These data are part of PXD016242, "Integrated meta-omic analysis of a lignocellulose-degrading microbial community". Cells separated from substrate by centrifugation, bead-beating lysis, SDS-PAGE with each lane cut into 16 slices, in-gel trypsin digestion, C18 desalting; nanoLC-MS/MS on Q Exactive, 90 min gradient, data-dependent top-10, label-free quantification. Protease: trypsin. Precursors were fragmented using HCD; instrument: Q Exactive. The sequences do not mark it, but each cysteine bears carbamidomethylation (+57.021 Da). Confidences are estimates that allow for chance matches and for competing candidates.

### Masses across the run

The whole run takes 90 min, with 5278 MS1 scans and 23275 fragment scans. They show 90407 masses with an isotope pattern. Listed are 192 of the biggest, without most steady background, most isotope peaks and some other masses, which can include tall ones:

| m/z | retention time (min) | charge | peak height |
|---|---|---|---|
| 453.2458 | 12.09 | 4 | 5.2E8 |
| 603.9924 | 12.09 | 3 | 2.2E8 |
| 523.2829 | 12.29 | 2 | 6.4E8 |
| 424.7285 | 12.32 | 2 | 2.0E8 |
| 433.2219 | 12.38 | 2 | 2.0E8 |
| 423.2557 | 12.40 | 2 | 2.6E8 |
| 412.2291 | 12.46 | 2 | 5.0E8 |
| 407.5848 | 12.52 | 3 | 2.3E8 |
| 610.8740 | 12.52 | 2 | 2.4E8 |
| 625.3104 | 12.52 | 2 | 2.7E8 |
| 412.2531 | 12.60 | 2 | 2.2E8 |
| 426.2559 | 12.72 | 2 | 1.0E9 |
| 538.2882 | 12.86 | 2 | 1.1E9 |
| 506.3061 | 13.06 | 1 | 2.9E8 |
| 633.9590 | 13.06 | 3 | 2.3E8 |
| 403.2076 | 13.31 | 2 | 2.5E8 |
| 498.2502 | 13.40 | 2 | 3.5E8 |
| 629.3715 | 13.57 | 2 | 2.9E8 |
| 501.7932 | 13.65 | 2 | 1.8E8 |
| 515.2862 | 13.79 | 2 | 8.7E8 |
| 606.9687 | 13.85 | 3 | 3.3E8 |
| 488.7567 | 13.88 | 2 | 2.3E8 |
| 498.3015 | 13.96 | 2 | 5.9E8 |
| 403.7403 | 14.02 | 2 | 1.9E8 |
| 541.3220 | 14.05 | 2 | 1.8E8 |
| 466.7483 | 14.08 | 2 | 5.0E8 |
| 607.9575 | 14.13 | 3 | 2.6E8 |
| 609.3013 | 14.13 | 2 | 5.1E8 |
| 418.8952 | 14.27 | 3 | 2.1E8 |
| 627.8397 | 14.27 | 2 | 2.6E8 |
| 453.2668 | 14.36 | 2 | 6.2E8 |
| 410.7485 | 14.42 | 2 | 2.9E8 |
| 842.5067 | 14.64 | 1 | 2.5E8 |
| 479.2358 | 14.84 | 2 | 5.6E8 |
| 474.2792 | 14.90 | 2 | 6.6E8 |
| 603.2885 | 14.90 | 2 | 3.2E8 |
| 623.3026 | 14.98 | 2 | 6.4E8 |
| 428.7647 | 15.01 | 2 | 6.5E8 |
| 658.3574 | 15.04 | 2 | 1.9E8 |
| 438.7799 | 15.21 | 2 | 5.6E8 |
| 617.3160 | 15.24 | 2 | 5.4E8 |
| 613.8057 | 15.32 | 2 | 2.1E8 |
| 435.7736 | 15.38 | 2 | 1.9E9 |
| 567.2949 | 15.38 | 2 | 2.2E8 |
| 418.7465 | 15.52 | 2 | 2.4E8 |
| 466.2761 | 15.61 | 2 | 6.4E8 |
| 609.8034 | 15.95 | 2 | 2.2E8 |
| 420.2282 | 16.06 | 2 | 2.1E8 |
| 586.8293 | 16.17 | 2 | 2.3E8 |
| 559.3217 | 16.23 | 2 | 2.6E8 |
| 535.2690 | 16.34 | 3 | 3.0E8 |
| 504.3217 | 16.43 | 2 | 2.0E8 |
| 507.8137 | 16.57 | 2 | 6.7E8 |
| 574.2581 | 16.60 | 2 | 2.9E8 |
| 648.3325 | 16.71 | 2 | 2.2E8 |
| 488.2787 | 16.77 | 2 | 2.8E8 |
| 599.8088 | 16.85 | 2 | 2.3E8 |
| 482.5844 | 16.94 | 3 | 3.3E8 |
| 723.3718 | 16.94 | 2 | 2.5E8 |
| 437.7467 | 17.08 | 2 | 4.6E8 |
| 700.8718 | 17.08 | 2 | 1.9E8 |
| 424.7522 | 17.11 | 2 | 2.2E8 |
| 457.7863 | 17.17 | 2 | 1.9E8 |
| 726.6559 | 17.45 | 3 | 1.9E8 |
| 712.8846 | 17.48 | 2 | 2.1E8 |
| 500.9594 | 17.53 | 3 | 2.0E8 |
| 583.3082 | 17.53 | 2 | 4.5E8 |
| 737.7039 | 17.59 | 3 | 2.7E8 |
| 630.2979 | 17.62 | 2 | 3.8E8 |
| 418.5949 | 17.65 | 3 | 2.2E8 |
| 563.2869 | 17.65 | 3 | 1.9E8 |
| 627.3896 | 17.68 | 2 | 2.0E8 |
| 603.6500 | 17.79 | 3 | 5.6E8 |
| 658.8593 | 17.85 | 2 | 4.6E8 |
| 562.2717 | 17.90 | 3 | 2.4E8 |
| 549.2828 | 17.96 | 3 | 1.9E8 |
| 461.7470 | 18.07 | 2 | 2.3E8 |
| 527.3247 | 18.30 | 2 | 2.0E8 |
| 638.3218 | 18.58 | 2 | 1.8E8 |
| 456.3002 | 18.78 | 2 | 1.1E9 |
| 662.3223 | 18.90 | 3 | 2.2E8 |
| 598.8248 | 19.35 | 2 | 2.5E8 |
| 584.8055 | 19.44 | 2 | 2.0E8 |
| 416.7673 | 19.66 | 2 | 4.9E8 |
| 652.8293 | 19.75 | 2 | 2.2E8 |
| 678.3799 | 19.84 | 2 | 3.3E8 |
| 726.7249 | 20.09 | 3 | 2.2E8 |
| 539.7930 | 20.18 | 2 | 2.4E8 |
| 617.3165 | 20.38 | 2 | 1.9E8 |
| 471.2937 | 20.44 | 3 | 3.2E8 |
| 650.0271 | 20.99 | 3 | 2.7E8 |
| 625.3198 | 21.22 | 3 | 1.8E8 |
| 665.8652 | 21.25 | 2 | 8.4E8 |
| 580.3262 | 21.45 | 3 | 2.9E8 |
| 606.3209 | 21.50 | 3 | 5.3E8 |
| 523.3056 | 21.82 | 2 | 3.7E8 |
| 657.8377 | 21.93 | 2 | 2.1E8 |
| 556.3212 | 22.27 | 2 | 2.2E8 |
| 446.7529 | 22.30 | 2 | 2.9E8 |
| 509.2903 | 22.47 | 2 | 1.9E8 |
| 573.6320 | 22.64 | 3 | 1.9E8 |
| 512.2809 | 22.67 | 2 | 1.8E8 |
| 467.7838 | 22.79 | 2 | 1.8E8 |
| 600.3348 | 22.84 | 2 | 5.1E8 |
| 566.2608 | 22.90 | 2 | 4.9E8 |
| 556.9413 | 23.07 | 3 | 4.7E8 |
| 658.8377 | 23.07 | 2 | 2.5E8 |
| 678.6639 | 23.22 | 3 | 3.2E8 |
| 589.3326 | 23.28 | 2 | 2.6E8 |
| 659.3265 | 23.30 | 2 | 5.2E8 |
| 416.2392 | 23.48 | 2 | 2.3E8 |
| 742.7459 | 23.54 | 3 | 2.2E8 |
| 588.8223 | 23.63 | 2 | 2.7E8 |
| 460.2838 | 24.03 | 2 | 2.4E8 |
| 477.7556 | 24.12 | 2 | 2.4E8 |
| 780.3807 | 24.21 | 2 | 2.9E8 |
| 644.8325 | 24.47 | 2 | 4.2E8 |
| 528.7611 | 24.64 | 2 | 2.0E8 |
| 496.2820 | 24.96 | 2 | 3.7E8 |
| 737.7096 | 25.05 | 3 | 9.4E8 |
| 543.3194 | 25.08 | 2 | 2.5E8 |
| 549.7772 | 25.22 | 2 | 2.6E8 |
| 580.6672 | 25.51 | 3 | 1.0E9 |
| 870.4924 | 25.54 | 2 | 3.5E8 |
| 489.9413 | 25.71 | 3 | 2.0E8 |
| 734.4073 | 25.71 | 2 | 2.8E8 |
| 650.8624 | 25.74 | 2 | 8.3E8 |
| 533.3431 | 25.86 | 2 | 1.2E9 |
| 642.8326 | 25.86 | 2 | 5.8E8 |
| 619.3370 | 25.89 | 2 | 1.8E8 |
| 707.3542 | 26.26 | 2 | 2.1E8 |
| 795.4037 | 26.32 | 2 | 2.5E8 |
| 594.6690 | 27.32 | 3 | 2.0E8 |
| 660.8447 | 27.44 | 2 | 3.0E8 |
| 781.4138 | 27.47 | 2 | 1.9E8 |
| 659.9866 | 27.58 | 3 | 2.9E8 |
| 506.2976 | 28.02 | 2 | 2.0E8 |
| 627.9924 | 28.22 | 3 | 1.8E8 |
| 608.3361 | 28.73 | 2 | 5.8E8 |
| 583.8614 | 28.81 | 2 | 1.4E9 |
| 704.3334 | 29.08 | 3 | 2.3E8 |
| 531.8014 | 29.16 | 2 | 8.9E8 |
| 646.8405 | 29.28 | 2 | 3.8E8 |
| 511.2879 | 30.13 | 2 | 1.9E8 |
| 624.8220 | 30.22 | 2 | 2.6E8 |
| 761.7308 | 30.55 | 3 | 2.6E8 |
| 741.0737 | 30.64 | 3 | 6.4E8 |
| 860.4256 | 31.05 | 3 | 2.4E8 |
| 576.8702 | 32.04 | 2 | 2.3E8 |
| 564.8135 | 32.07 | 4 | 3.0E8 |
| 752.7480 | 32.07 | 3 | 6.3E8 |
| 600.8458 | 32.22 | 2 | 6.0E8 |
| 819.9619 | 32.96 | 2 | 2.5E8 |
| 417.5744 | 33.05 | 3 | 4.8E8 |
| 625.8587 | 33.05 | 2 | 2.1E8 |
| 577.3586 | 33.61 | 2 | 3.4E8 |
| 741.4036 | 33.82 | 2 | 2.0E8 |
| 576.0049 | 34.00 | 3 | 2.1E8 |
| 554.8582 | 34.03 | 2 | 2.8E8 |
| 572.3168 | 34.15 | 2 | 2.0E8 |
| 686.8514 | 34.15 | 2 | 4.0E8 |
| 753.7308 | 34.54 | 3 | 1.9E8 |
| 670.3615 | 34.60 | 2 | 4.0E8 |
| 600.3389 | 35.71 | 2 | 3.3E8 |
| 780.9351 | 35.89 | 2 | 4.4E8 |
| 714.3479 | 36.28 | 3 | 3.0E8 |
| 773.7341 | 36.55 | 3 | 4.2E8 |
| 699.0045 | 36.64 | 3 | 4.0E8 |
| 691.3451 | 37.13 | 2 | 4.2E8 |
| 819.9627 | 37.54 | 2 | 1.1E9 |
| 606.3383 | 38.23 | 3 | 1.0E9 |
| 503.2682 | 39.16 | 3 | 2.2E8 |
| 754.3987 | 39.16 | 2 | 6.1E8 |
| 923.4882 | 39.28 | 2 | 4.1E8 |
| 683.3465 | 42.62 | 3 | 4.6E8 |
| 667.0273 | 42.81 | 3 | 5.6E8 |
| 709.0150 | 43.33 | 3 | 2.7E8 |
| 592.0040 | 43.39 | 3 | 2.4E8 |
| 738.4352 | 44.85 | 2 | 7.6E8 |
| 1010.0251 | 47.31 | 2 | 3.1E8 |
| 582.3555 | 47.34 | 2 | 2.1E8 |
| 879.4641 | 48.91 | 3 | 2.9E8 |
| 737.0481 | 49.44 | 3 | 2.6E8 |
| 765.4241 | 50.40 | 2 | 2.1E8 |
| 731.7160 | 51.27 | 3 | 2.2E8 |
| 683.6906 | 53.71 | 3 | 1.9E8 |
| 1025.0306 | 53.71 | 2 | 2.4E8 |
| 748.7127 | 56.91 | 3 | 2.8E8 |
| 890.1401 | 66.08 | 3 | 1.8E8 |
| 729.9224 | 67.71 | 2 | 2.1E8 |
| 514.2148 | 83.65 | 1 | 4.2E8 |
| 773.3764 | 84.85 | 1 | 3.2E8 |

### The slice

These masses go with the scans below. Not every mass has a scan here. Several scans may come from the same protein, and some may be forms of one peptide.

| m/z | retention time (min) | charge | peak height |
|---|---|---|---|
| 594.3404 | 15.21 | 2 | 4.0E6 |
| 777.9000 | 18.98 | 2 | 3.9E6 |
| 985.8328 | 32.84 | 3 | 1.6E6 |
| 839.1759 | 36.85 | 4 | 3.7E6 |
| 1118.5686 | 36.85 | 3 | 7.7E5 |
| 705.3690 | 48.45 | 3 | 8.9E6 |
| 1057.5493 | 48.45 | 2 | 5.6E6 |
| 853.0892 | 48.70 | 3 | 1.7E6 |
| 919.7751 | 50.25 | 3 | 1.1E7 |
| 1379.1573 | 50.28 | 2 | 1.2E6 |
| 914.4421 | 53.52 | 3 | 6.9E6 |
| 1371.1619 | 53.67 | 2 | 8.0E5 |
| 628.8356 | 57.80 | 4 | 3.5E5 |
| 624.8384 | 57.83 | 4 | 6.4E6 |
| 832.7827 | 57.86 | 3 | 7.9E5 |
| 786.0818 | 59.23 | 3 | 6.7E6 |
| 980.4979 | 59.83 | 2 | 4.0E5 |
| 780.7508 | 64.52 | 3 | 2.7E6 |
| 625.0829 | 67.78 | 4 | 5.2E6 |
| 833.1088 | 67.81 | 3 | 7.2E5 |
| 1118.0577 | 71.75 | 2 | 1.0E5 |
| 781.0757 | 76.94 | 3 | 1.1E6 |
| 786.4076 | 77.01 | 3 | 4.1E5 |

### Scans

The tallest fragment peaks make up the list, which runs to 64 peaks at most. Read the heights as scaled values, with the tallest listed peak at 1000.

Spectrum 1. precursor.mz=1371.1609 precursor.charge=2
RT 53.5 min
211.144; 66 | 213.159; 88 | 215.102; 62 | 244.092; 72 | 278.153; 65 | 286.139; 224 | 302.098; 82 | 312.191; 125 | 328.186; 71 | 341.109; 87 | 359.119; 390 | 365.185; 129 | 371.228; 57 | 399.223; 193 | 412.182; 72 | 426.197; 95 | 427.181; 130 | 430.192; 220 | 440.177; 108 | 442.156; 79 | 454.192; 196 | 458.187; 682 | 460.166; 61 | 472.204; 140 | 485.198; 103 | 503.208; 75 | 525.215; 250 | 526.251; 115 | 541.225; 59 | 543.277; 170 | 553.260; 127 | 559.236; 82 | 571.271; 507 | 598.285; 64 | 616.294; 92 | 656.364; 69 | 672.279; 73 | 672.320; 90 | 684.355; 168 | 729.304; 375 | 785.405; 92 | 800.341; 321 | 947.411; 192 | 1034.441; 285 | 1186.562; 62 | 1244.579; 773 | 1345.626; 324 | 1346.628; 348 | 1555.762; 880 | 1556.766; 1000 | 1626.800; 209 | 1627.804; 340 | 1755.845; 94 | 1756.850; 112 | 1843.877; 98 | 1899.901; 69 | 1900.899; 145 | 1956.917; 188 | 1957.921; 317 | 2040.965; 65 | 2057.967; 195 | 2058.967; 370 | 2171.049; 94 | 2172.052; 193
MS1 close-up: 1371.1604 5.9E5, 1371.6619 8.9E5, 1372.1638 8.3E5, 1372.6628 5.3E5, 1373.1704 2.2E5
Proposed peptide: GDADVIITGGSEAPITPLSFAGFCSMK
ID confidence: 99%
From: 3-oxoacyl-[acyl-carrier-protein] synthase 2 (Cthe_0932, A3DDY7, Acetivibrio thermocellus)
Peak assignments:
278.15 y2
365.19 y3
525.22 y4
672.28 y5
729.30 y6
800.34 y7
947.41 y8
1034.44 y9
1244.58 y11
1345.63 y12
1555.76 y14
1626.80 y15
1755.85 y16
1899.90 y18
1956.92 y19
2057.97 y20
2171.05 y21
244.09 b3
359.12 b4
458.19 b5
571.27 b6
684.36 b7
785.41 b8
1186.56 b13
341.11 b4-H2O
440.18 b5-H2O
553.26 b6-H2O
430.19 a5
543.28 a6
656.36 a7
211.14 internal PI
213.16 internal VI
215.10 internal DV
286.14 internal ADV
302.10 internal DAD
312.19 internal PIT
328.19 internal DVI
399.22 internal ADVI
1346.63 y12+i
1556.77 y14+i
1627.80 y15+i
1756.85 y16+i
1900.90 y18+i
1957.92 y19+i
2058.97 y20+i
2172.05 y21+i

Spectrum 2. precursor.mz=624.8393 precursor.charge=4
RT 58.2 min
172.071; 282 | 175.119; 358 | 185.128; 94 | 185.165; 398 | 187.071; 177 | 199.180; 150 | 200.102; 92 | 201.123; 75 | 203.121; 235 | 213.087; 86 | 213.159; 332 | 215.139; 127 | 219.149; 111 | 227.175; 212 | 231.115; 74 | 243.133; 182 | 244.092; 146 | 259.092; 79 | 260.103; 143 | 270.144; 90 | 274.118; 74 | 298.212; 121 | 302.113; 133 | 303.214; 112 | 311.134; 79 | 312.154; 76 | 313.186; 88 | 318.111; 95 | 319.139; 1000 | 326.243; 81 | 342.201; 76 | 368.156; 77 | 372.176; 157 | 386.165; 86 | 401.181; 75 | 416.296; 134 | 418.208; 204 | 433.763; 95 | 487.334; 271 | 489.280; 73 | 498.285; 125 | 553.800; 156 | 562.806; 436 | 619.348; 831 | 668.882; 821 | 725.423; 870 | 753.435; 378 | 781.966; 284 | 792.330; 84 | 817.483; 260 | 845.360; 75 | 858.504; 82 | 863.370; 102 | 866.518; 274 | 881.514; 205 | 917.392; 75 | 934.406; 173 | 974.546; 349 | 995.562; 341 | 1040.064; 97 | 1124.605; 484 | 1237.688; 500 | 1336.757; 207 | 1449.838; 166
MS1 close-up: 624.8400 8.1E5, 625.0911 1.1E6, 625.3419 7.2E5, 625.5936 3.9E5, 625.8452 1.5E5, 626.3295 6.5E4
Proposed peptide: NGFVMGEGAAILVLEELEHALKR
ID confidence: 99%
From: 3-oxoacyl-[acyl-carrier-protein] synthase 2 (Cthe_0932, A3DDY7, Acetivibrio thermocellus)
Peak assignments:
175.12 y1
303.21 y2
416.30 y3
487.33 y4
753.44 y6
866.52 y7
433.76 y7²⁺
995.56 y8
498.29 y8²⁺
1124.61 y9
562.81 y9²⁺
1237.69 y10
619.35 y10²⁺
1336.76 y11
668.88 y11²⁺
1449.84 y12
725.42 y12²⁺
781.97 y13²⁺
817.48 y14²⁺
881.51 y16²⁺
974.55 y18²⁺
1040.06 y19²⁺
172.07 b2
319.14 b3
418.21 b4
792.33 b8
863.37 b9
934.41 b10
489.28 y8-H2O²⁺
553.80 y9-H2O²⁺
302.11 b3-NH3
401.18 b4-NH3
845.36 b9-H2O
185.13 internal AI
185.17 internal LV-CO
187.07 internal GE
199.18 internal IL-CO
200.10 internal GAA
203.12 internal VM-CO
213.16 internal LV
215.14 internal LE-CO
227.18 internal IL
231.12 internal VM
243.13 internal LE
244.09 internal GEG
259.09 internal EE
298.21 internal AIL
313.19 internal GAAI
318.11 internal MGE
326.24 internal ILV
342.20 internal VLE
372.18 internal LEE

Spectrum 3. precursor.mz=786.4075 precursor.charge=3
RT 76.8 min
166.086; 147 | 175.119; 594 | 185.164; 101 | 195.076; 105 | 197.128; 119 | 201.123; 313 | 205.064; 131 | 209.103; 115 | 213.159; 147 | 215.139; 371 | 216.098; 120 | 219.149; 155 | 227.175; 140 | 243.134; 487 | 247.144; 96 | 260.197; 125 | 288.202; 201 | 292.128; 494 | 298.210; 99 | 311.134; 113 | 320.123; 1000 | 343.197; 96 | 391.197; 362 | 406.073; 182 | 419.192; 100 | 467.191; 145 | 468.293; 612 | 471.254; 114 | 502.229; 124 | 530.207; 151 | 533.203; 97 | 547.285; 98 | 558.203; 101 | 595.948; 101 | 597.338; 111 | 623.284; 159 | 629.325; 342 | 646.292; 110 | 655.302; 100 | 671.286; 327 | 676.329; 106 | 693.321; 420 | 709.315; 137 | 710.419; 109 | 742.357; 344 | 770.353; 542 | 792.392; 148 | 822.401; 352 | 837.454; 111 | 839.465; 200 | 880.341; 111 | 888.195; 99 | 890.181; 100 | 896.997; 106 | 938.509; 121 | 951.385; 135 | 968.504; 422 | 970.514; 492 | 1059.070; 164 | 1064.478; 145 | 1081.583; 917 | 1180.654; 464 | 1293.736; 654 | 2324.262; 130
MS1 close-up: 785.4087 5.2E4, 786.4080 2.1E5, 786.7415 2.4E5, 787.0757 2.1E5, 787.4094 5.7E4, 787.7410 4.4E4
Proposed peptide: N[+0.9840]GFVM[+15.9949]GEGAAILVLEELEHALK
ID confidence: 95%
From: 3-oxoacyl-[acyl-carrier-protein] synthase 2 (Cthe_0932, A3DDY7, Acetivibrio thermocellus)
Peak assignments:
260.20 y2
468.29 y4
597.34 y5
710.42 y6
839.47 y7
968.50 y8
1081.58 y9
1180.65 y10
1293.74 y11
320.12 b3
419.19 b4
880.34 b9
951.39 b10
1064.48 b11
502.23 b5-CH4SO
292.13 a3
391.20 a4
298.21 internal AIL

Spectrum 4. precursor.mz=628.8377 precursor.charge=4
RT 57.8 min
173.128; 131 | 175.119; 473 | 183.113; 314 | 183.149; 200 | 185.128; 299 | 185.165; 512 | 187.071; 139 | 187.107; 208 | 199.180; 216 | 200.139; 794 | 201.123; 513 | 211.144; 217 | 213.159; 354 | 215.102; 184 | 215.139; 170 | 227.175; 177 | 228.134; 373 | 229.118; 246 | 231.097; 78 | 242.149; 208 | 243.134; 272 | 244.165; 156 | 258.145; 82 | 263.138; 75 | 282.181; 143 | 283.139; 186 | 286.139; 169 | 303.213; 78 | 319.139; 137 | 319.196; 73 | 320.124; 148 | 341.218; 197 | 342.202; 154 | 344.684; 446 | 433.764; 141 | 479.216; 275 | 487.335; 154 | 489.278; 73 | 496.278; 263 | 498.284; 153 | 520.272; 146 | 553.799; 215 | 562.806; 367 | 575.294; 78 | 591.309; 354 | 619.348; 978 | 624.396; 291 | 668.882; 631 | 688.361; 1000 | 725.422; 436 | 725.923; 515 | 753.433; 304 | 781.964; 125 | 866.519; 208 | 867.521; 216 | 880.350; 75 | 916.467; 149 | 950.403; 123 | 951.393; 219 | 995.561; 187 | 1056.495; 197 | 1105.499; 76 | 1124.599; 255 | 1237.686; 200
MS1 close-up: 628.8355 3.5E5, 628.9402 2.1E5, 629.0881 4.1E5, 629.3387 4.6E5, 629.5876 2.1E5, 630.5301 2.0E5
Compared with scan 2, the neutral mass is about 15.99 Da heavier. Shared peaks include scan 2's y8²⁺, y9, y9²⁺, y10, y10²⁺, y11²⁺, y12²⁺ and y13²⁺. Shifted by that mass: scan 2's b10 to 950.40.
Proposed peptide: NGFVM[+15.9949]GEGAAILVLEELEHALKR
ID confidence: 99%
From: 3-oxoacyl-[acyl-carrier-protein] synthase 2 (Cthe_0932, A3DDY7, Acetivibrio thermocellus)
Peak assignments:
175.12 y1
303.21 y2
487.34 y4
624.40 y5
753.43 y6
866.52 y7
433.76 y7²⁺
995.56 y8
498.28 y8²⁺
1124.60 y9
562.81 y9²⁺
1237.69 y10
619.35 y10²⁺
668.88 y11²⁺
725.42 y12²⁺
781.96 y13²⁺
319.14 b3
950.40 b10
200.14 y3-NH3²⁺
489.28 y8-H2O²⁺
553.80 y9-H2O²⁺
342.20 internal VLE
725.92 y12²⁺+i
867.52 y7+i

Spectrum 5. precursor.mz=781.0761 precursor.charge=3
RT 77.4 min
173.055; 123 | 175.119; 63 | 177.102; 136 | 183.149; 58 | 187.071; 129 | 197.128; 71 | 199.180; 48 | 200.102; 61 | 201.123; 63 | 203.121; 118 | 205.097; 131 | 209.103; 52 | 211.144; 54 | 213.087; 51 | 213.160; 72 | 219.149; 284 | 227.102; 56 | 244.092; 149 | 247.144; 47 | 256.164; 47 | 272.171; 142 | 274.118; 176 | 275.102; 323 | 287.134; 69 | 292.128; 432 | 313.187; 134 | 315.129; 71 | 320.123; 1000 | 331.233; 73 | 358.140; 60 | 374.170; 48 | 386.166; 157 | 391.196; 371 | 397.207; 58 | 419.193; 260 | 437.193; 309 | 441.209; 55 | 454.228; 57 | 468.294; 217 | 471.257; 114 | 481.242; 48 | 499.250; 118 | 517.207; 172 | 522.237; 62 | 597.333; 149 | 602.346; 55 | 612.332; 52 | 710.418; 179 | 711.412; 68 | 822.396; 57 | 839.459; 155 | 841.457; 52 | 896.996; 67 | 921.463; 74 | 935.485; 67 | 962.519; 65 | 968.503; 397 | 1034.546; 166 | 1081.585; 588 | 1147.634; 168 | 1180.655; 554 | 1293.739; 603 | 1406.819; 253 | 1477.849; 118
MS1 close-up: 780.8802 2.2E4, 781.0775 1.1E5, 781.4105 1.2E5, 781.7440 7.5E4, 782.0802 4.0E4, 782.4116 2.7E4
Compared with scan 3, this peptide measures about 15.99 Da lighter. The peaks in common include scan 3's y4, y5, y6, y7, y8, y9, y10 and y11.
Proposed peptide: N[+0.9840]GFVMGEGAAILVLEELEHALK
ID confidence: 95%
From: 3-oxoacyl-[acyl-carrier-protein] synthase 2 (Cthe_0932, A3DDY7, Acetivibrio thermocellus)
Peak assignments:
331.23 y3
468.29 y4
597.33 y5
710.42 y6
839.46 y7
968.50 y8
1081.59 y9
1180.66 y10
1293.74 y11
1406.82 y12
1477.85 y13
173.06 b2
320.12 b3
419.19 b4
292.13 a3
391.20 a4
177.10 internal GF-CO
187.07 internal GE
200.10 internal GAA
205.10 internal GF
209.10 internal HA
213.16 internal LV
219.15 internal FV-CO
244.09 internal GEG
247.14 internal FV
256.16 internal AAI
313.19 internal GAAI
315.13 internal GEGA

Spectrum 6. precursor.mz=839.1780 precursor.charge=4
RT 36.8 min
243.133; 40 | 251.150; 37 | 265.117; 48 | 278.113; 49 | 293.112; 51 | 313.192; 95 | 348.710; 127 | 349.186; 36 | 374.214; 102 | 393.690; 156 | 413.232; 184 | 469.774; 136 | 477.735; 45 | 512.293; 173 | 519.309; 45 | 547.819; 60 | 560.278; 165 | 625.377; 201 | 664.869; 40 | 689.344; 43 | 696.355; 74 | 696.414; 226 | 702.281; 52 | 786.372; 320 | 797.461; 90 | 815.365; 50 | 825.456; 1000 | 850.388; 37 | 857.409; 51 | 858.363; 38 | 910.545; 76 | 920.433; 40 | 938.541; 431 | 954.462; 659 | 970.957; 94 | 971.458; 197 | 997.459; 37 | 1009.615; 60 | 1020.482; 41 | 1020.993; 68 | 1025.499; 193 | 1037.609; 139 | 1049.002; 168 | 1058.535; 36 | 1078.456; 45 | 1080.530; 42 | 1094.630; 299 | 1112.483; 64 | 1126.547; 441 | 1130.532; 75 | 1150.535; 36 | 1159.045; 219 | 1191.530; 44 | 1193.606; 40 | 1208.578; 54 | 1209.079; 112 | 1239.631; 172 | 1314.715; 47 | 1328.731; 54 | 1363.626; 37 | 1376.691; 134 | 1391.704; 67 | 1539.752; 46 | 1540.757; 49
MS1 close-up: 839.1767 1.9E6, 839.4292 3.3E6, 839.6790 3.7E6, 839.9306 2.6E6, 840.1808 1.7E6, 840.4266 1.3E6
Proposed peptide: RGANILAEIVGYGVTNDAYHITAPAPEGEGAAR
ID confidence: 99%
From: 3-oxoacyl-[acyl-carrier-protein] synthase 2 (Cthe_0932, A3DDY7, Acetivibrio thermocellus)
Peak assignments:
374.21 y4
560.28 y6
786.37 y8
393.69 y8²⁺
857.41 y9
954.46 y10
477.74 y10²⁺
1025.50 y11
1126.55 y12
1239.63 y13
1376.69 y14
1539.75 y15
920.43 y18²⁺
970.96 y19²⁺
1020.48 y20²⁺
1049.00 y21²⁺
1130.53 y22²⁺
1159.05 y23²⁺
1208.58 y24²⁺
512.29 b5
625.38 b6
313.19 b6²⁺
696.41 b7
348.71 b7²⁺
825.46 b8
413.23 b8²⁺
938.54 b9
469.77 b9²⁺
1037.61 b10
519.31 b10²⁺
1094.63 b11
547.82 b11²⁺
1314.72 b13
1150.54 y23-NH3²⁺
797.46 a8
910.55 a9
1009.62 a10
243.13 internal EI
251.15 internal HI
278.11 internal GYG
971.46 y19²⁺+i
1020.99 y20²⁺+i
1209.08 y24²⁺+i
1540.76 y15+i

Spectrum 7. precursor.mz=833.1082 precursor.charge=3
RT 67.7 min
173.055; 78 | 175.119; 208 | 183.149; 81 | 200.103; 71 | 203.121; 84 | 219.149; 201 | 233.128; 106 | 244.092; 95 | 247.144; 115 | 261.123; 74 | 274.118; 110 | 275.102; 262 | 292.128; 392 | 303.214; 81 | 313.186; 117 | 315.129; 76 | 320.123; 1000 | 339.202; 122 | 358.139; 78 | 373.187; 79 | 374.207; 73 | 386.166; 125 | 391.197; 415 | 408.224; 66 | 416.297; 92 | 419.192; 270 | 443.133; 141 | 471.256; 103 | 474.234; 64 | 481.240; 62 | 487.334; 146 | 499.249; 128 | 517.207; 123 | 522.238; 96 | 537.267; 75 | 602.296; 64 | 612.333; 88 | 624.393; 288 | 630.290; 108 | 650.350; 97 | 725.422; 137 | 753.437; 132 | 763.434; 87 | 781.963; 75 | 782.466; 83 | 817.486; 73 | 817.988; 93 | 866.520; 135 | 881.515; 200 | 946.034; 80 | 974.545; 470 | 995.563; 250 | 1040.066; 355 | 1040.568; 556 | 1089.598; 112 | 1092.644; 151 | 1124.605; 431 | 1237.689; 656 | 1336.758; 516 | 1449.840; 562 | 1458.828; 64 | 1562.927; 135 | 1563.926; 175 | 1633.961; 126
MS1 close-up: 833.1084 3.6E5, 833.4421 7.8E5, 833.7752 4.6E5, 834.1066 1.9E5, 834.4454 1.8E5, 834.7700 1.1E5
Compared with scan 2, this peptide measures about 0.97 Da heavier. The peaks in common include scan 2's y11, y12, y12²⁺, y13²⁺, y14²⁺, y16²⁺, y18²⁺ and y19²⁺. Shifted by that mass: scan 2's b4 to 419.19.
Proposed peptide: N[+0.9840]GFVMGEGAAILVLEELEHALKR
ID confidence: 95%
From: 3-oxoacyl-[acyl-carrier-protein] synthase 2 (Cthe_0932, A3DDY7, Acetivibrio thermocellus)
Peak assignments:
175.12 y1
303.21 y2
416.30 y3
487.33 y4
624.39 y5
753.44 y6
866.52 y7
995.56 y8
1124.61 y9
1237.69 y10
1336.76 y11
1449.84 y12
725.42 y12²⁺
1562.93 y13
781.96 y13²⁺
1633.96 y14
817.49 y14²⁺
881.52 y16²⁺
946.03 y17²⁺
974.55 y18²⁺
1040.07 y19²⁺
1089.60 y20²⁺
173.06 b2
320.12 b3
419.19 b4
292.13 a3
391.20 a4
200.10 internal GAA
219.15 internal FV-CO
244.09 internal GEG
247.14 internal FV
313.19 internal GAAI
315.13 internal GEGA
782.47 y13²⁺+i
817.99 y14²⁺+i
1040.57 y19²⁺+i
1563.93 y13+i

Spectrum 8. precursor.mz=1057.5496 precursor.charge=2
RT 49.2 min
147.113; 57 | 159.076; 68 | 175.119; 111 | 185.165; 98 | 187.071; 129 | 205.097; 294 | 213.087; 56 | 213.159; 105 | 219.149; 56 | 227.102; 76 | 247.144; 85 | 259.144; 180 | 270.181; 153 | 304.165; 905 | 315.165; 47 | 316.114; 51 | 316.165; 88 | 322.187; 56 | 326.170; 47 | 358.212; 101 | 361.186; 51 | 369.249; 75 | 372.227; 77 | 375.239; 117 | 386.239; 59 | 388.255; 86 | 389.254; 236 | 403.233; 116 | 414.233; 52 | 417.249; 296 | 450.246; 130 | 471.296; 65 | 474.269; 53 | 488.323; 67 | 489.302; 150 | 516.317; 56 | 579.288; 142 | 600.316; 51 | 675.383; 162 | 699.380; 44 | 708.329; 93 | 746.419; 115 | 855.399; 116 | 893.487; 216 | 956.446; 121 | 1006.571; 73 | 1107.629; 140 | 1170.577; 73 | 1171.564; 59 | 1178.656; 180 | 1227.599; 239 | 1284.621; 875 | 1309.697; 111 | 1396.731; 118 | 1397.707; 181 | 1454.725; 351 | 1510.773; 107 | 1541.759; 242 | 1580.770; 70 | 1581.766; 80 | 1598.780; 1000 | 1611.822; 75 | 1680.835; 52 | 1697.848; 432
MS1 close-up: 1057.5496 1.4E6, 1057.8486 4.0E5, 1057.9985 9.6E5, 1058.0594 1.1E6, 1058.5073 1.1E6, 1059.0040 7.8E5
Proposed peptide: FGVIVGSGIGGITTFEEQFR
ID confidence: 99%
From: 3-oxoacyl-[acyl-carrier-protein] synthase 2 (Cthe_0932, A3DDY7, Acetivibrio thermocellus)
Peak assignments:
175.12 y1
322.19 y2
450.25 y3
579.29 y4
708.33 y5
855.40 y6
956.45 y7
1170.58 y9
1227.60 y10
1284.62 y11
1397.71 y12
1454.73 y13
1541.76 y14
1598.78 y15
1697.85 y16
205.10 b2
304.17 b3
417.25 b4
516.32 b5
1580.77 y15-H2O
1581.77 y15-NH3
1680.84 y16-NH3
699.38 b8-H2O
389.25 a4
488.32 a5
185.17 internal VI-CO
213.16 internal VI
270.18 internal GVI
315.17 internal GSGI
369.25 internal GVIV
Probable second peptide in the scan: GEETSTNSMATIFAWTGALK (2+, m/z 1058.00): y1 147.11, b2 187.07, b3 316.11, y4 388.26, y5 489.30, y6 675.38, y7 746.42, y8 893.49, y9 1006.57, y11 1178.66, y12 1309.70, y13 1396.73, y14 1510.77, y15 1611.82

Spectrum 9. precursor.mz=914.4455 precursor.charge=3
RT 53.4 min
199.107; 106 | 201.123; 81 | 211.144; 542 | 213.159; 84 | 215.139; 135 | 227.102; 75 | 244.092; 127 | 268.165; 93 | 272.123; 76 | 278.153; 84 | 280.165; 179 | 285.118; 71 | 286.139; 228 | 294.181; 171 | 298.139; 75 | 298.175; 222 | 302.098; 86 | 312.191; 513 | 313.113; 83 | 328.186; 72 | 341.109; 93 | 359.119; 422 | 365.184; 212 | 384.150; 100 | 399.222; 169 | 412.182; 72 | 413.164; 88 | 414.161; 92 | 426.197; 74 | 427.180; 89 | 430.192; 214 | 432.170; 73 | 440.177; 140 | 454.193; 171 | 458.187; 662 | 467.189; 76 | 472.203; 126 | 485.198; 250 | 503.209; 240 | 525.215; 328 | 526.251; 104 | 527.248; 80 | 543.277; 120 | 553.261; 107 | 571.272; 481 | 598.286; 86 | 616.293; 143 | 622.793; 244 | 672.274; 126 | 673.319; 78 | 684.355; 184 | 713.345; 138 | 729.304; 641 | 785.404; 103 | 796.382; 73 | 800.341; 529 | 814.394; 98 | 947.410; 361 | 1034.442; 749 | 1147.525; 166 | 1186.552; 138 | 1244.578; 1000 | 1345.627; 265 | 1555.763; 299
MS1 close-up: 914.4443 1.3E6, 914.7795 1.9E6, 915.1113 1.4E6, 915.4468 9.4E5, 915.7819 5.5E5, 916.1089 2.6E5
Same neutral mass as scan 1, in a different charge state and at about the same time. Shared peaks include that scan's y4, y6, y7, y8, y9, y11, y12 and y14.
Proposed peptide: GDADVIITGGSEAPITPLSFAGFCSMK
ID confidence: 99%
From: 3-oxoacyl-[acyl-carrier-protein] synthase 2 (Cthe_0932, A3DDY7, Acetivibrio thermocellus)
Peak assignments:
278.15 y2
365.18 y3
525.22 y4
729.30 y6
800.34 y7
947.41 y8
1034.44 y9
1147.53 y10
1244.58 y11
622.79 y11²⁺
1345.63 y12
673.32 y12²⁺
1555.76 y14
244.09 b3
359.12 b4
458.19 b5
571.27 b6
684.36 b7
785.40 b8
1186.55 b13
341.11 b4-H2O
440.18 b5-H2O
553.26 b6-H2O
430.19 a5
543.28 a6
199.11 internal TP
201.12 internal LS
211.14 internal PI
213.16 internal VI
215.14 internal IT
280.17 internal PLS-H2O
286.14 internal ADV
294.18 internal PIT-H2O
298.14 internal EAP
298.18 internal PLS
302.10 internal DAD
312.19 internal PIT
328.19 internal DVI
399.22 internal ADVI

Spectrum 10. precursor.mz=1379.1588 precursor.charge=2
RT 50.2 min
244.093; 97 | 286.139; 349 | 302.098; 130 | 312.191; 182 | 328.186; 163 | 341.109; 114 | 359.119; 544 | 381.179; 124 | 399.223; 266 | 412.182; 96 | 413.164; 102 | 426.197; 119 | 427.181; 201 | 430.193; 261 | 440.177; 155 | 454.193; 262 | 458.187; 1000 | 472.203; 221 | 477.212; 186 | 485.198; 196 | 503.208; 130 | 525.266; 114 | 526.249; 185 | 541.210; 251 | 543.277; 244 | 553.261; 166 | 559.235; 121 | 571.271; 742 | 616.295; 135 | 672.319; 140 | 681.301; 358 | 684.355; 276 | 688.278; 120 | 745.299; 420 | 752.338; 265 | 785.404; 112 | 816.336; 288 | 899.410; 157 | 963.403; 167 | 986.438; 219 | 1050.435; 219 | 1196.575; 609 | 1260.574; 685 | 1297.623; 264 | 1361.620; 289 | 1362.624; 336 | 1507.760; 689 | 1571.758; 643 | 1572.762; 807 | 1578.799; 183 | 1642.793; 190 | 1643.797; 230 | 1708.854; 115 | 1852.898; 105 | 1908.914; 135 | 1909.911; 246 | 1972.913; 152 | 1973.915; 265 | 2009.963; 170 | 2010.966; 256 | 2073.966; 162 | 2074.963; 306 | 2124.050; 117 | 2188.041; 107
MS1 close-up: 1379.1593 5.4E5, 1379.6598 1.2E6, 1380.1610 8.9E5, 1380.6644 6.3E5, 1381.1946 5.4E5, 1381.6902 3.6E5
Compared with scan 9, this peptide measures about 15.99 Da heavier. The peaks in common include scan 9's b3, b4, b5, b6, b7 and b8. Shifted by that mass: that scan's y3 to 381.18, y4 to 541.21, y6 to 745.30, y7 to 816.34, y8 to 963.40.
Proposed peptide: GDADVIITGGSEAPITPLSFAGFCSM[+15.9949]K
ID confidence: 99%
From: 3-oxoacyl-[acyl-carrier-protein] synthase 2 (Cthe_0932, A3DDY7, Acetivibrio thermocellus)
Peak assignments:
381.18 y3
541.21 y4
688.28 y5
745.30 y6
816.34 y7
963.40 y8
1050.44 y9
1260.57 y11
1361.62 y12
1571.76 y14
1642.79 y15
1972.91 y19
2073.97 y20
244.09 b3
359.12 b4
458.19 b5
571.27 b6
684.36 b7
785.40 b8
477.21 y4-CH4SO
681.30 y6-CH4SO
752.34 y7-CH4SO
899.41 y8-CH4SO
986.44 y9-CH4SO
1196.58 y11-CH4SO
1297.62 y12-CH4SO
1507.76 y14-CH4SO
1578.80 y15-CH4SO
1908.91 y19-CH4SO
2009.96 y20-CH4SO
341.11 b4-H2O
440.18 b5-H2O
553.26 b6-H2O
430.19 a5
543.28 a6
286.14 internal ADV
302.10 internal DAD
312.19 internal PIT
328.19 internal DVI
399.22 internal ADVI
1362.62 y12+i
1572.76 y14+i
1643.80 y15+i
1909.91 y19-CH4SO+i
1973.92 y19+i
2010.97 y20-CH4SO+i
2074.96 y20+i

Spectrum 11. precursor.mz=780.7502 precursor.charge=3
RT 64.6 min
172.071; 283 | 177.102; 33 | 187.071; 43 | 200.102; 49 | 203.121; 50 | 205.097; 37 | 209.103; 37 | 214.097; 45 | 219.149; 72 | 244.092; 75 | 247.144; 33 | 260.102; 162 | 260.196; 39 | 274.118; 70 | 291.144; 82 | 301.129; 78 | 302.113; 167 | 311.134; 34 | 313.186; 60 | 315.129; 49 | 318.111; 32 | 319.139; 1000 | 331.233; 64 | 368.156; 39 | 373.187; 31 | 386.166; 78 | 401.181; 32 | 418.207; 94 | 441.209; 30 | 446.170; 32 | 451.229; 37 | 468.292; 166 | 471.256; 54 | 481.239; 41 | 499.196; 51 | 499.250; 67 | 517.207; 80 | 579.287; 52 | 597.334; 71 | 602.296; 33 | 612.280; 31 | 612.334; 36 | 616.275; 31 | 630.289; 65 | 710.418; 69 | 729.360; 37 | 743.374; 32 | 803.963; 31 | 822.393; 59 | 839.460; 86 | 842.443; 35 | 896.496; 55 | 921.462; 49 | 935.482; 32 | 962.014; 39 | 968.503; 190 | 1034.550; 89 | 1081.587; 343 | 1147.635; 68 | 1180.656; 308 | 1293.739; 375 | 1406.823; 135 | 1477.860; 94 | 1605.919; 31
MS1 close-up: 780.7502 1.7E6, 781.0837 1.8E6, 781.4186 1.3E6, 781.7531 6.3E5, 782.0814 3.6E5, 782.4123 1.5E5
Compared with scan 5, this peptide measures about 0.98 Da lighter. Shared peaks include that scan's y6, y7, y8, y9, y10, y11, y12 and y13. Moved by the same mass: that scan's b2 to 172.07, b3 to 319.14, b4 to 418.21.
Proposed peptide: NGFVMGEGAAILVLEELEHALK
ID confidence: 99%
From: 3-oxoacyl-[acyl-carrier-protein] synthase 2 (Cthe_0932, A3DDY7, Acetivibrio thermocellus)
Peak assignments:
260.20 y2
331.23 y3
468.29 y4
597.33 y5
710.42 y6
839.46 y7
968.50 y8
1081.59 y9
1180.66 y10
1293.74 y11
1406.82 y12
1477.86 y13
1605.92 y15
896.50 y17²⁺
962.01 y18²⁺
172.07 b2
319.14 b3
418.21 b4
301.13 b3-H2O
302.11 b3-NH3
401.18 b4-NH3
291.14 a3
177.10 internal GF-CO
187.07 internal GE
200.10 internal GAA
205.10 internal GF
209.10 internal HA
219.15 internal FV-CO
244.09 internal GEG
247.14 internal FV
313.19 internal GAAI
315.13 internal GEGA
318.11 internal MGE
451.23 internal LEHA

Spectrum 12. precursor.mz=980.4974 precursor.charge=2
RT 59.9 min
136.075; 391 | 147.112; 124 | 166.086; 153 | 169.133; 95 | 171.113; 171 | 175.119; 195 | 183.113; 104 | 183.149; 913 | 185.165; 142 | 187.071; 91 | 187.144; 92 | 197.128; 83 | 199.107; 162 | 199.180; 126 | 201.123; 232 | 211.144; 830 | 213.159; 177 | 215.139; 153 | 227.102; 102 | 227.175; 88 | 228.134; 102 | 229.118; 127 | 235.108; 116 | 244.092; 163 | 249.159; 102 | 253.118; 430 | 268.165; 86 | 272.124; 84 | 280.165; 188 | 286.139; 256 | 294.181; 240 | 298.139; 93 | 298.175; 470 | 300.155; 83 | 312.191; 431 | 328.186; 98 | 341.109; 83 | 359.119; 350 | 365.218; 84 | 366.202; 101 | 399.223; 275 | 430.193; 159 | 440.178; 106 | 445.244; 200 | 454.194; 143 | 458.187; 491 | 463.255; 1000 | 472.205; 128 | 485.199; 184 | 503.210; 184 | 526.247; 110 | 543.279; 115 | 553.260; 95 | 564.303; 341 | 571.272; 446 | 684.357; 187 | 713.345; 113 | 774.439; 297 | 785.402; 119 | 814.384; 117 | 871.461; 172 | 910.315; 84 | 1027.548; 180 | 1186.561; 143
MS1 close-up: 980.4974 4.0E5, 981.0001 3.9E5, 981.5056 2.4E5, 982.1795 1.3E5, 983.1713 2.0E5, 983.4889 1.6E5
Against scan 1, the neutral mass is about 781.33 Da lighter. The peaks in common include scan 1's b3, b4, b5, b6, b7, b8 and b13. Moved by the same mass: that scan's y8 to 166.09 (y1 here), y9 to 253.12 (y2 here), y11 to 463.26 (y4 here), y12 to 564.30 (y5 here), y14 to 774.44 (y7 here).
Proposed peptide: GDADVIITGGSEAPITPLSF
ID confidence: 99%
From: 3-oxoacyl-[acyl-carrier-protein] synthase 2 (Cthe_0932, A3DDY7, Acetivibrio thermocellus)
Peak assignments:
166.09 y1
253.12 y2
366.20 y3
463.26 y4
564.30 y5
774.44 y7
244.09 b3
359.12 b4
458.19 b5
571.27 b6
684.36 b7
785.40 b8
1186.56 b13
235.11 y2-H2O
445.24 y4-H2O
341.11 b4-H2O
440.18 b5-H2O
553.26 b6-H2O
430.19 a5
543.28 a6
280.17 internal PLS-H2O
286.14 internal ADV
294.18 internal PIT-H2O
298.14 internal EAP
298.18 internal PLS
312.19 internal PIT
328.19 internal DVI
399.22 internal ADVI

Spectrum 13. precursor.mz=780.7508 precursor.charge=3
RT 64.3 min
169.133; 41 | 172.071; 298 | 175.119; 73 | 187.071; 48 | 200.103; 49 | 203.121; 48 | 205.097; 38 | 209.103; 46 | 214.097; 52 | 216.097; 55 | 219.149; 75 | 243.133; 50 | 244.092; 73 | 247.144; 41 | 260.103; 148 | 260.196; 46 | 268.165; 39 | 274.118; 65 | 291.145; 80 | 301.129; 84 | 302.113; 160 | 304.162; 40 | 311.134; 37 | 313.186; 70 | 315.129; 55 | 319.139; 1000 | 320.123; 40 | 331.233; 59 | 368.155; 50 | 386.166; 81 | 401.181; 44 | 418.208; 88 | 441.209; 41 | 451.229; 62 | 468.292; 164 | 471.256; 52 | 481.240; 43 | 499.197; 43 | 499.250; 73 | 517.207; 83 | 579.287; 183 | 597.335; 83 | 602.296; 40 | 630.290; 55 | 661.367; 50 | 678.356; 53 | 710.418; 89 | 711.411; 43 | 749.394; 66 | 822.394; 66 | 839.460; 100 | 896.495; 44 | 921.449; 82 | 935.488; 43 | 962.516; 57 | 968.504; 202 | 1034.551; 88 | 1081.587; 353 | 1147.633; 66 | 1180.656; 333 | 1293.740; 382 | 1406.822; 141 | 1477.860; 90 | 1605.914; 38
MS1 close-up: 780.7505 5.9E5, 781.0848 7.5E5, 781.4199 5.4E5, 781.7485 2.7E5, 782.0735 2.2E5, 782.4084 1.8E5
The same precursor as scan 11 and at about the same time. The peaks in common include scan 11's y8, y9, y10, y11, y12, y13, y15 and y17²⁺.
Proposed peptide: NGFVMGEGAAILVLEELEHALK
ID confidence: 99%
From: 3-oxoacyl-[acyl-carrier-protein] synthase 2 (Cthe_0932, A3DDY7, Acetivibrio thermocellus)
Peak assignments:
260.20 y2
331.23 y3
468.29 y4
597.34 y5
710.42 y6
839.46 y7
968.50 y8
1081.59 y9
1180.66 y10
1293.74 y11
1406.82 y12
1477.86 y13
1605.91 y15
896.50 y17²⁺
172.07 b2
319.14 b3
418.21 b4
301.13 b3-H2O
302.11 b3-NH3
401.18 b4-NH3
291.15 a3
187.07 internal GE
200.10 internal GAA
205.10 internal GF
209.10 internal HA
219.15 internal FV-CO
243.13 internal LE
244.09 internal GEG
247.14 internal FV
304.16 internal GFV
313.19 internal GAAI
315.13 internal GEGA
451.23 internal LEHA

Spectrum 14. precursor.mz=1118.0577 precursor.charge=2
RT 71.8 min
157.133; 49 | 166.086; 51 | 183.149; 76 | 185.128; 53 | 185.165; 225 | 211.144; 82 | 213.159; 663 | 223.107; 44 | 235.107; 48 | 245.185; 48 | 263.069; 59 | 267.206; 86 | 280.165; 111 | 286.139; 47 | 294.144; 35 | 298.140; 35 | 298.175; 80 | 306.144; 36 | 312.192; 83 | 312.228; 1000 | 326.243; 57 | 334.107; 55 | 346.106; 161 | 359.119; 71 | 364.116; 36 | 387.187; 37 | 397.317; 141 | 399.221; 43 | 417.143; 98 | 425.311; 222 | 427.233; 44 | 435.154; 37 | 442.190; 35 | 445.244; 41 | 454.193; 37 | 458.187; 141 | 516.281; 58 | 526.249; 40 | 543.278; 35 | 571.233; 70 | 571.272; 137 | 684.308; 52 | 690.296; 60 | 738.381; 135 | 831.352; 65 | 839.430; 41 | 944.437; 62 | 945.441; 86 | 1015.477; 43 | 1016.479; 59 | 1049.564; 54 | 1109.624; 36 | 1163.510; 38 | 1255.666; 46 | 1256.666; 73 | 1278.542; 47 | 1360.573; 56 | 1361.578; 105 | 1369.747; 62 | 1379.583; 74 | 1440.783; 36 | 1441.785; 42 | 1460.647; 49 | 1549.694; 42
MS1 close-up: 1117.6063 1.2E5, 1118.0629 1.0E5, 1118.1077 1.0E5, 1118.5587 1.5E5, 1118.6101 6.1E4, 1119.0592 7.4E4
Against scan 12, the neutral mass is about 275.12 Da heavier. The peaks in common include scan 12's b4, b5, b6 and y1. Moved by the same mass: that scan's y4 to 738.38 (y7 here), y5 to 839.43 (y8 here), y7 to 1049.56 (y10 here).
Proposed peptide: GDADVIITGGSEAPITPLSFAGF
ID confidence: 90%
From: 3-oxoacyl-[acyl-carrier-protein] synthase 2 (Cthe_0932, A3DDY7, Acetivibrio thermocellus)
Peak assignments:
166.09 y1
223.11 y2
294.14 y3
738.38 y7
839.43 y8
1049.56 y10
359.12 b4
458.19 b5
571.27 b6
543.28 a6

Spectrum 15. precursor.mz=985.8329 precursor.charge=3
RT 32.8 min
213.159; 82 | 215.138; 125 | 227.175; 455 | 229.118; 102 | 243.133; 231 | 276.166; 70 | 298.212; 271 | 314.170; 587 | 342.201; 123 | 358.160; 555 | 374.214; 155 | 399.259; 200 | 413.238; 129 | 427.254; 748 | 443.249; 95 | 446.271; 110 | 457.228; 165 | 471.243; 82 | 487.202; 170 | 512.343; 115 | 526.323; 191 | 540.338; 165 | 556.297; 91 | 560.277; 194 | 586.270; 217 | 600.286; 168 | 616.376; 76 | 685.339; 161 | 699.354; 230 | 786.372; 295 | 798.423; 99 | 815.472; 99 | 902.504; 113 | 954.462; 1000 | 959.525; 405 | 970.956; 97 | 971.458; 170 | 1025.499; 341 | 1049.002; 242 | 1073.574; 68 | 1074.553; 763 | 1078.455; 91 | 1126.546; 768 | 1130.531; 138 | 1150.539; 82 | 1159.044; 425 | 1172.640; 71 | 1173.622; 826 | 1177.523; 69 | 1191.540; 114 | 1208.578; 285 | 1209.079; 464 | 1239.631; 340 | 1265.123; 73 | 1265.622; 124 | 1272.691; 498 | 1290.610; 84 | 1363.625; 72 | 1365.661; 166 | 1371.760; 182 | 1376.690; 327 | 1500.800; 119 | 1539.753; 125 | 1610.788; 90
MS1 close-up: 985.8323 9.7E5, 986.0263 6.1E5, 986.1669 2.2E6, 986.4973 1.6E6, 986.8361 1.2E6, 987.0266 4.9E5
Compared with scan 6, this peptide measures about 398.21 Da lighter. The peaks in common include scan 6's y13, y14, y15, y19²⁺, y21²⁺, y22²⁺, y23²⁺ and y24²⁺. Shifted by that mass: that scan's b6 to 227.18 (b2 here), b7 to 298.21 (b3 here), b8 to 427.25 (b4 here), b9 to 540.34 (b5 here).
Proposed peptide: ILAEIVGYGVTNDAYHITAPAPEGEGAAR
ID confidence: 99%
From: 3-oxoacyl-[acyl-carrier-protein] synthase 2 (Cthe_0932, A3DDY7, Acetivibrio thermocellus)
Peak assignments:
374.21 y4
560.28 y6
786.37 y8
954.46 y10
1025.50 y11
1126.55 y12
1239.63 y13
1376.69 y14
1539.75 y15
1610.79 y16
970.96 y19²⁺
1049.00 y21²⁺
1130.53 y22²⁺
1159.04 y23²⁺
1208.58 y24²⁺
1265.12 y25²⁺
227.18 b2
298.21 b3
427.25 b4
540.34 b5
1150.54 y23-NH3²⁺
399.26 a4
512.34 a5
213.16 internal IV
215.14 internal IT
243.13 internal EI
314.17 internal LAE
342.20 internal EIV
413.24 internal AEIV
971.46 y19²⁺+i
1209.08 y24²⁺+i
1265.62 y25²⁺+i

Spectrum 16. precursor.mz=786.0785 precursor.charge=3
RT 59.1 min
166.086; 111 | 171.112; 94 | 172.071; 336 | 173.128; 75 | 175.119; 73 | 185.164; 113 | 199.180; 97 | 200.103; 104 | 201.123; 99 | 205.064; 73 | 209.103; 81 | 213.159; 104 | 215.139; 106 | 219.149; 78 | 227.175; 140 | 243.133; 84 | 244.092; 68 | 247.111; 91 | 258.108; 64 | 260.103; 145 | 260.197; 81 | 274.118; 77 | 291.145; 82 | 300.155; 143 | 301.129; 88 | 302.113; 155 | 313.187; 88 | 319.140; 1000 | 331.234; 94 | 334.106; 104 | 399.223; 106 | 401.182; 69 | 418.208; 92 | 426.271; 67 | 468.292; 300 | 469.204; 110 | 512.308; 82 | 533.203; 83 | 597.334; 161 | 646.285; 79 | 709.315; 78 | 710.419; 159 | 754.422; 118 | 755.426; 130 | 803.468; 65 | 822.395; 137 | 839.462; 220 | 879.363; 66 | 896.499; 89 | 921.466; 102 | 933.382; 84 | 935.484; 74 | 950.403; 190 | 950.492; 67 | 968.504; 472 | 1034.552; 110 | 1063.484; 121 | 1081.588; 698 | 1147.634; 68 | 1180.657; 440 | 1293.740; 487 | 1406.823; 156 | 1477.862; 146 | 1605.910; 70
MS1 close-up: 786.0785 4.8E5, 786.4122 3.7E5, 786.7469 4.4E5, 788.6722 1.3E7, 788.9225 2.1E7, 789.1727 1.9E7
Compared with scan 3, the neutral mass is about 0.99 Da lighter. Shared peaks include that scan's y4, y5, y6, y7, y8, y9, y10 and y11. Moved by the same mass: scan 3's b3 to 319.14, b4 to 418.21, b9 to 879.36, b10 to 950.40, b11 to 1063.48.
Proposed peptide: NGFVM[+15.9949]GEGAAILVLEELEHALK
ID confidence: 99%
From: 3-oxoacyl-[acyl-carrier-protein] synthase 2 (Cthe_0932, A3DDY7, Acetivibrio thermocellus)
Peak assignments:
260.20 y2
331.23 y3
468.29 y4
597.33 y5
710.42 y6
839.46 y7
968.50 y8
1081.59 y9
1180.66 y10
1293.74 y11
1406.82 y12
1477.86 y13
1605.91 y15
803.47 y15²⁺
896.50 y17²⁺
172.07 b2
319.14 b3
418.21 b4
879.36 b9
950.40 b10
1063.48 b11
950.49 y8-H2O
301.13 b3-H2O
302.11 b3-NH3
401.18 b4-NH3
933.38 b10-NH3
291.15 a3
185.16 internal LV-CO
199.18 internal IL-CO
200.10 internal GAA
205.06 internal M[+15.9949]G
209.10 internal HA
213.16 internal LV
215.14 internal LE-CO
227.18 internal IL
243.13 internal LE
244.09 internal GEG
247.11 internal VM[+15.9949]
258.11 internal EGA
313.19 internal GAAI
334.11 internal M[+15.9949]GE

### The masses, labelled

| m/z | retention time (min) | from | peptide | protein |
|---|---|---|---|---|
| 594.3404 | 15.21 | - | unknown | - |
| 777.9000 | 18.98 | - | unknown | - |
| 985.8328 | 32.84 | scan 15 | ILAEIVGYGVTNDAYHITAPAPEGEGAAR | 3-oxoacyl-[acyl-carrier-protein] synthase 2 (A3DDY7) |
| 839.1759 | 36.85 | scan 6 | RGANILAEIVGYGVTNDAYHITAPAPEGEGAAR | 3-oxoacyl-[acyl-carrier-protein] synthase 2 (A3DDY7) |
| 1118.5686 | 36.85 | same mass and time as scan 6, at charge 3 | RGANILAEIVGYGVTNDAYHITAPAPEGEGAAR | 3-oxoacyl-[acyl-carrier-protein] synthase 2 (A3DDY7) |
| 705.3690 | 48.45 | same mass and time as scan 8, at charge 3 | FGVIVGSGIGGITTFEEQFR | 3-oxoacyl-[acyl-carrier-protein] synthase 2 (A3DDY7) |
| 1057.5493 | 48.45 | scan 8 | FGVIVGSGIGGITTFEEQFR | 3-oxoacyl-[acyl-carrier-protein] synthase 2 (A3DDY7) |
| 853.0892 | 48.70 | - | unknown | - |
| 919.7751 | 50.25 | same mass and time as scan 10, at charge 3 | GDADVIITGGSEAPITPLSFAGFCSM[+15.9949]K | 3-oxoacyl-[acyl-carrier-protein] synthase 2 (A3DDY7) |
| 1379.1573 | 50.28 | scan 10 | GDADVIITGGSEAPITPLSFAGFCSM[+15.9949]K | 3-oxoacyl-[acyl-carrier-protein] synthase 2 (A3DDY7) |
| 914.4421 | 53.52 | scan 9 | GDADVIITGGSEAPITPLSFAGFCSMK | 3-oxoacyl-[acyl-carrier-protein] synthase 2 (A3DDY7) |
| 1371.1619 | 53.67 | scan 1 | GDADVIITGGSEAPITPLSFAGFCSMK | 3-oxoacyl-[acyl-carrier-protein] synthase 2 (A3DDY7) |
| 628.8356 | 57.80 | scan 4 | NGFVM[+15.9949]GEGAAILVLEELEHALKR | 3-oxoacyl-[acyl-carrier-protein] synthase 2 (A3DDY7) |
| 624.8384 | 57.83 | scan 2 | NGFVMGEGAAILVLEELEHALKR | 3-oxoacyl-[acyl-carrier-protein] synthase 2 (A3DDY7) |
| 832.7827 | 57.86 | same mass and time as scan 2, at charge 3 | NGFVMGEGAAILVLEELEHALKR | 3-oxoacyl-[acyl-carrier-protein] synthase 2 (A3DDY7) |
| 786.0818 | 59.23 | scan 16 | NGFVM[+15.9949]GEGAAILVLEELEHALK | 3-oxoacyl-[acyl-carrier-protein] synthase 2 (A3DDY7) |
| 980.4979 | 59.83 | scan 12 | GDADVIITGGSEAPITPLSF | 3-oxoacyl-[acyl-carrier-protein] synthase 2 (A3DDY7) |
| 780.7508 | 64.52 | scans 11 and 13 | NGFVMGEGAAILVLEELEHALK | 3-oxoacyl-[acyl-carrier-protein] synthase 2 (A3DDY7) |
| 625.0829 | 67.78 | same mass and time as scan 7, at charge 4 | N[+0.9840]GFVMGEGAAILVLEELEHALKR | 3-oxoacyl-[acyl-carrier-protein] synthase 2 (A3DDY7) |
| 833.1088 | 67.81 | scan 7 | N[+0.9840]GFVMGEGAAILVLEELEHALKR | 3-oxoacyl-[acyl-carrier-protein] synthase 2 (A3DDY7) |
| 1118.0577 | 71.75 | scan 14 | GDADVIITGGSEAPITPLSFAGF | 3-oxoacyl-[acyl-carrier-protein] synthase 2 (A3DDY7) |
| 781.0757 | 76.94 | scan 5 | N[+0.9840]GFVMGEGAAILVLEELEHALK | 3-oxoacyl-[acyl-carrier-protein] synthase 2 (A3DDY7) |
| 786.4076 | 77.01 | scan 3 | N[+0.9840]GFVM[+15.9949]GEGAAILVLEELEHALK | 3-oxoacyl-[acyl-carrier-protein] synthase 2 (A3DDY7) |

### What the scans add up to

- Scans 1, 2, 3, 4, 5, 6, 7, 8, 9, 10, 11, 12, 13, 14, 15 and 16: 8 peptides of 3-oxoacyl-[acyl-carrier-protein] synthase 2 (Cthe_0932, A3DDY7, Acetivibrio thermocellus). These scans cover residues 100-119, 180-206 and 226-280 of its 411 residues.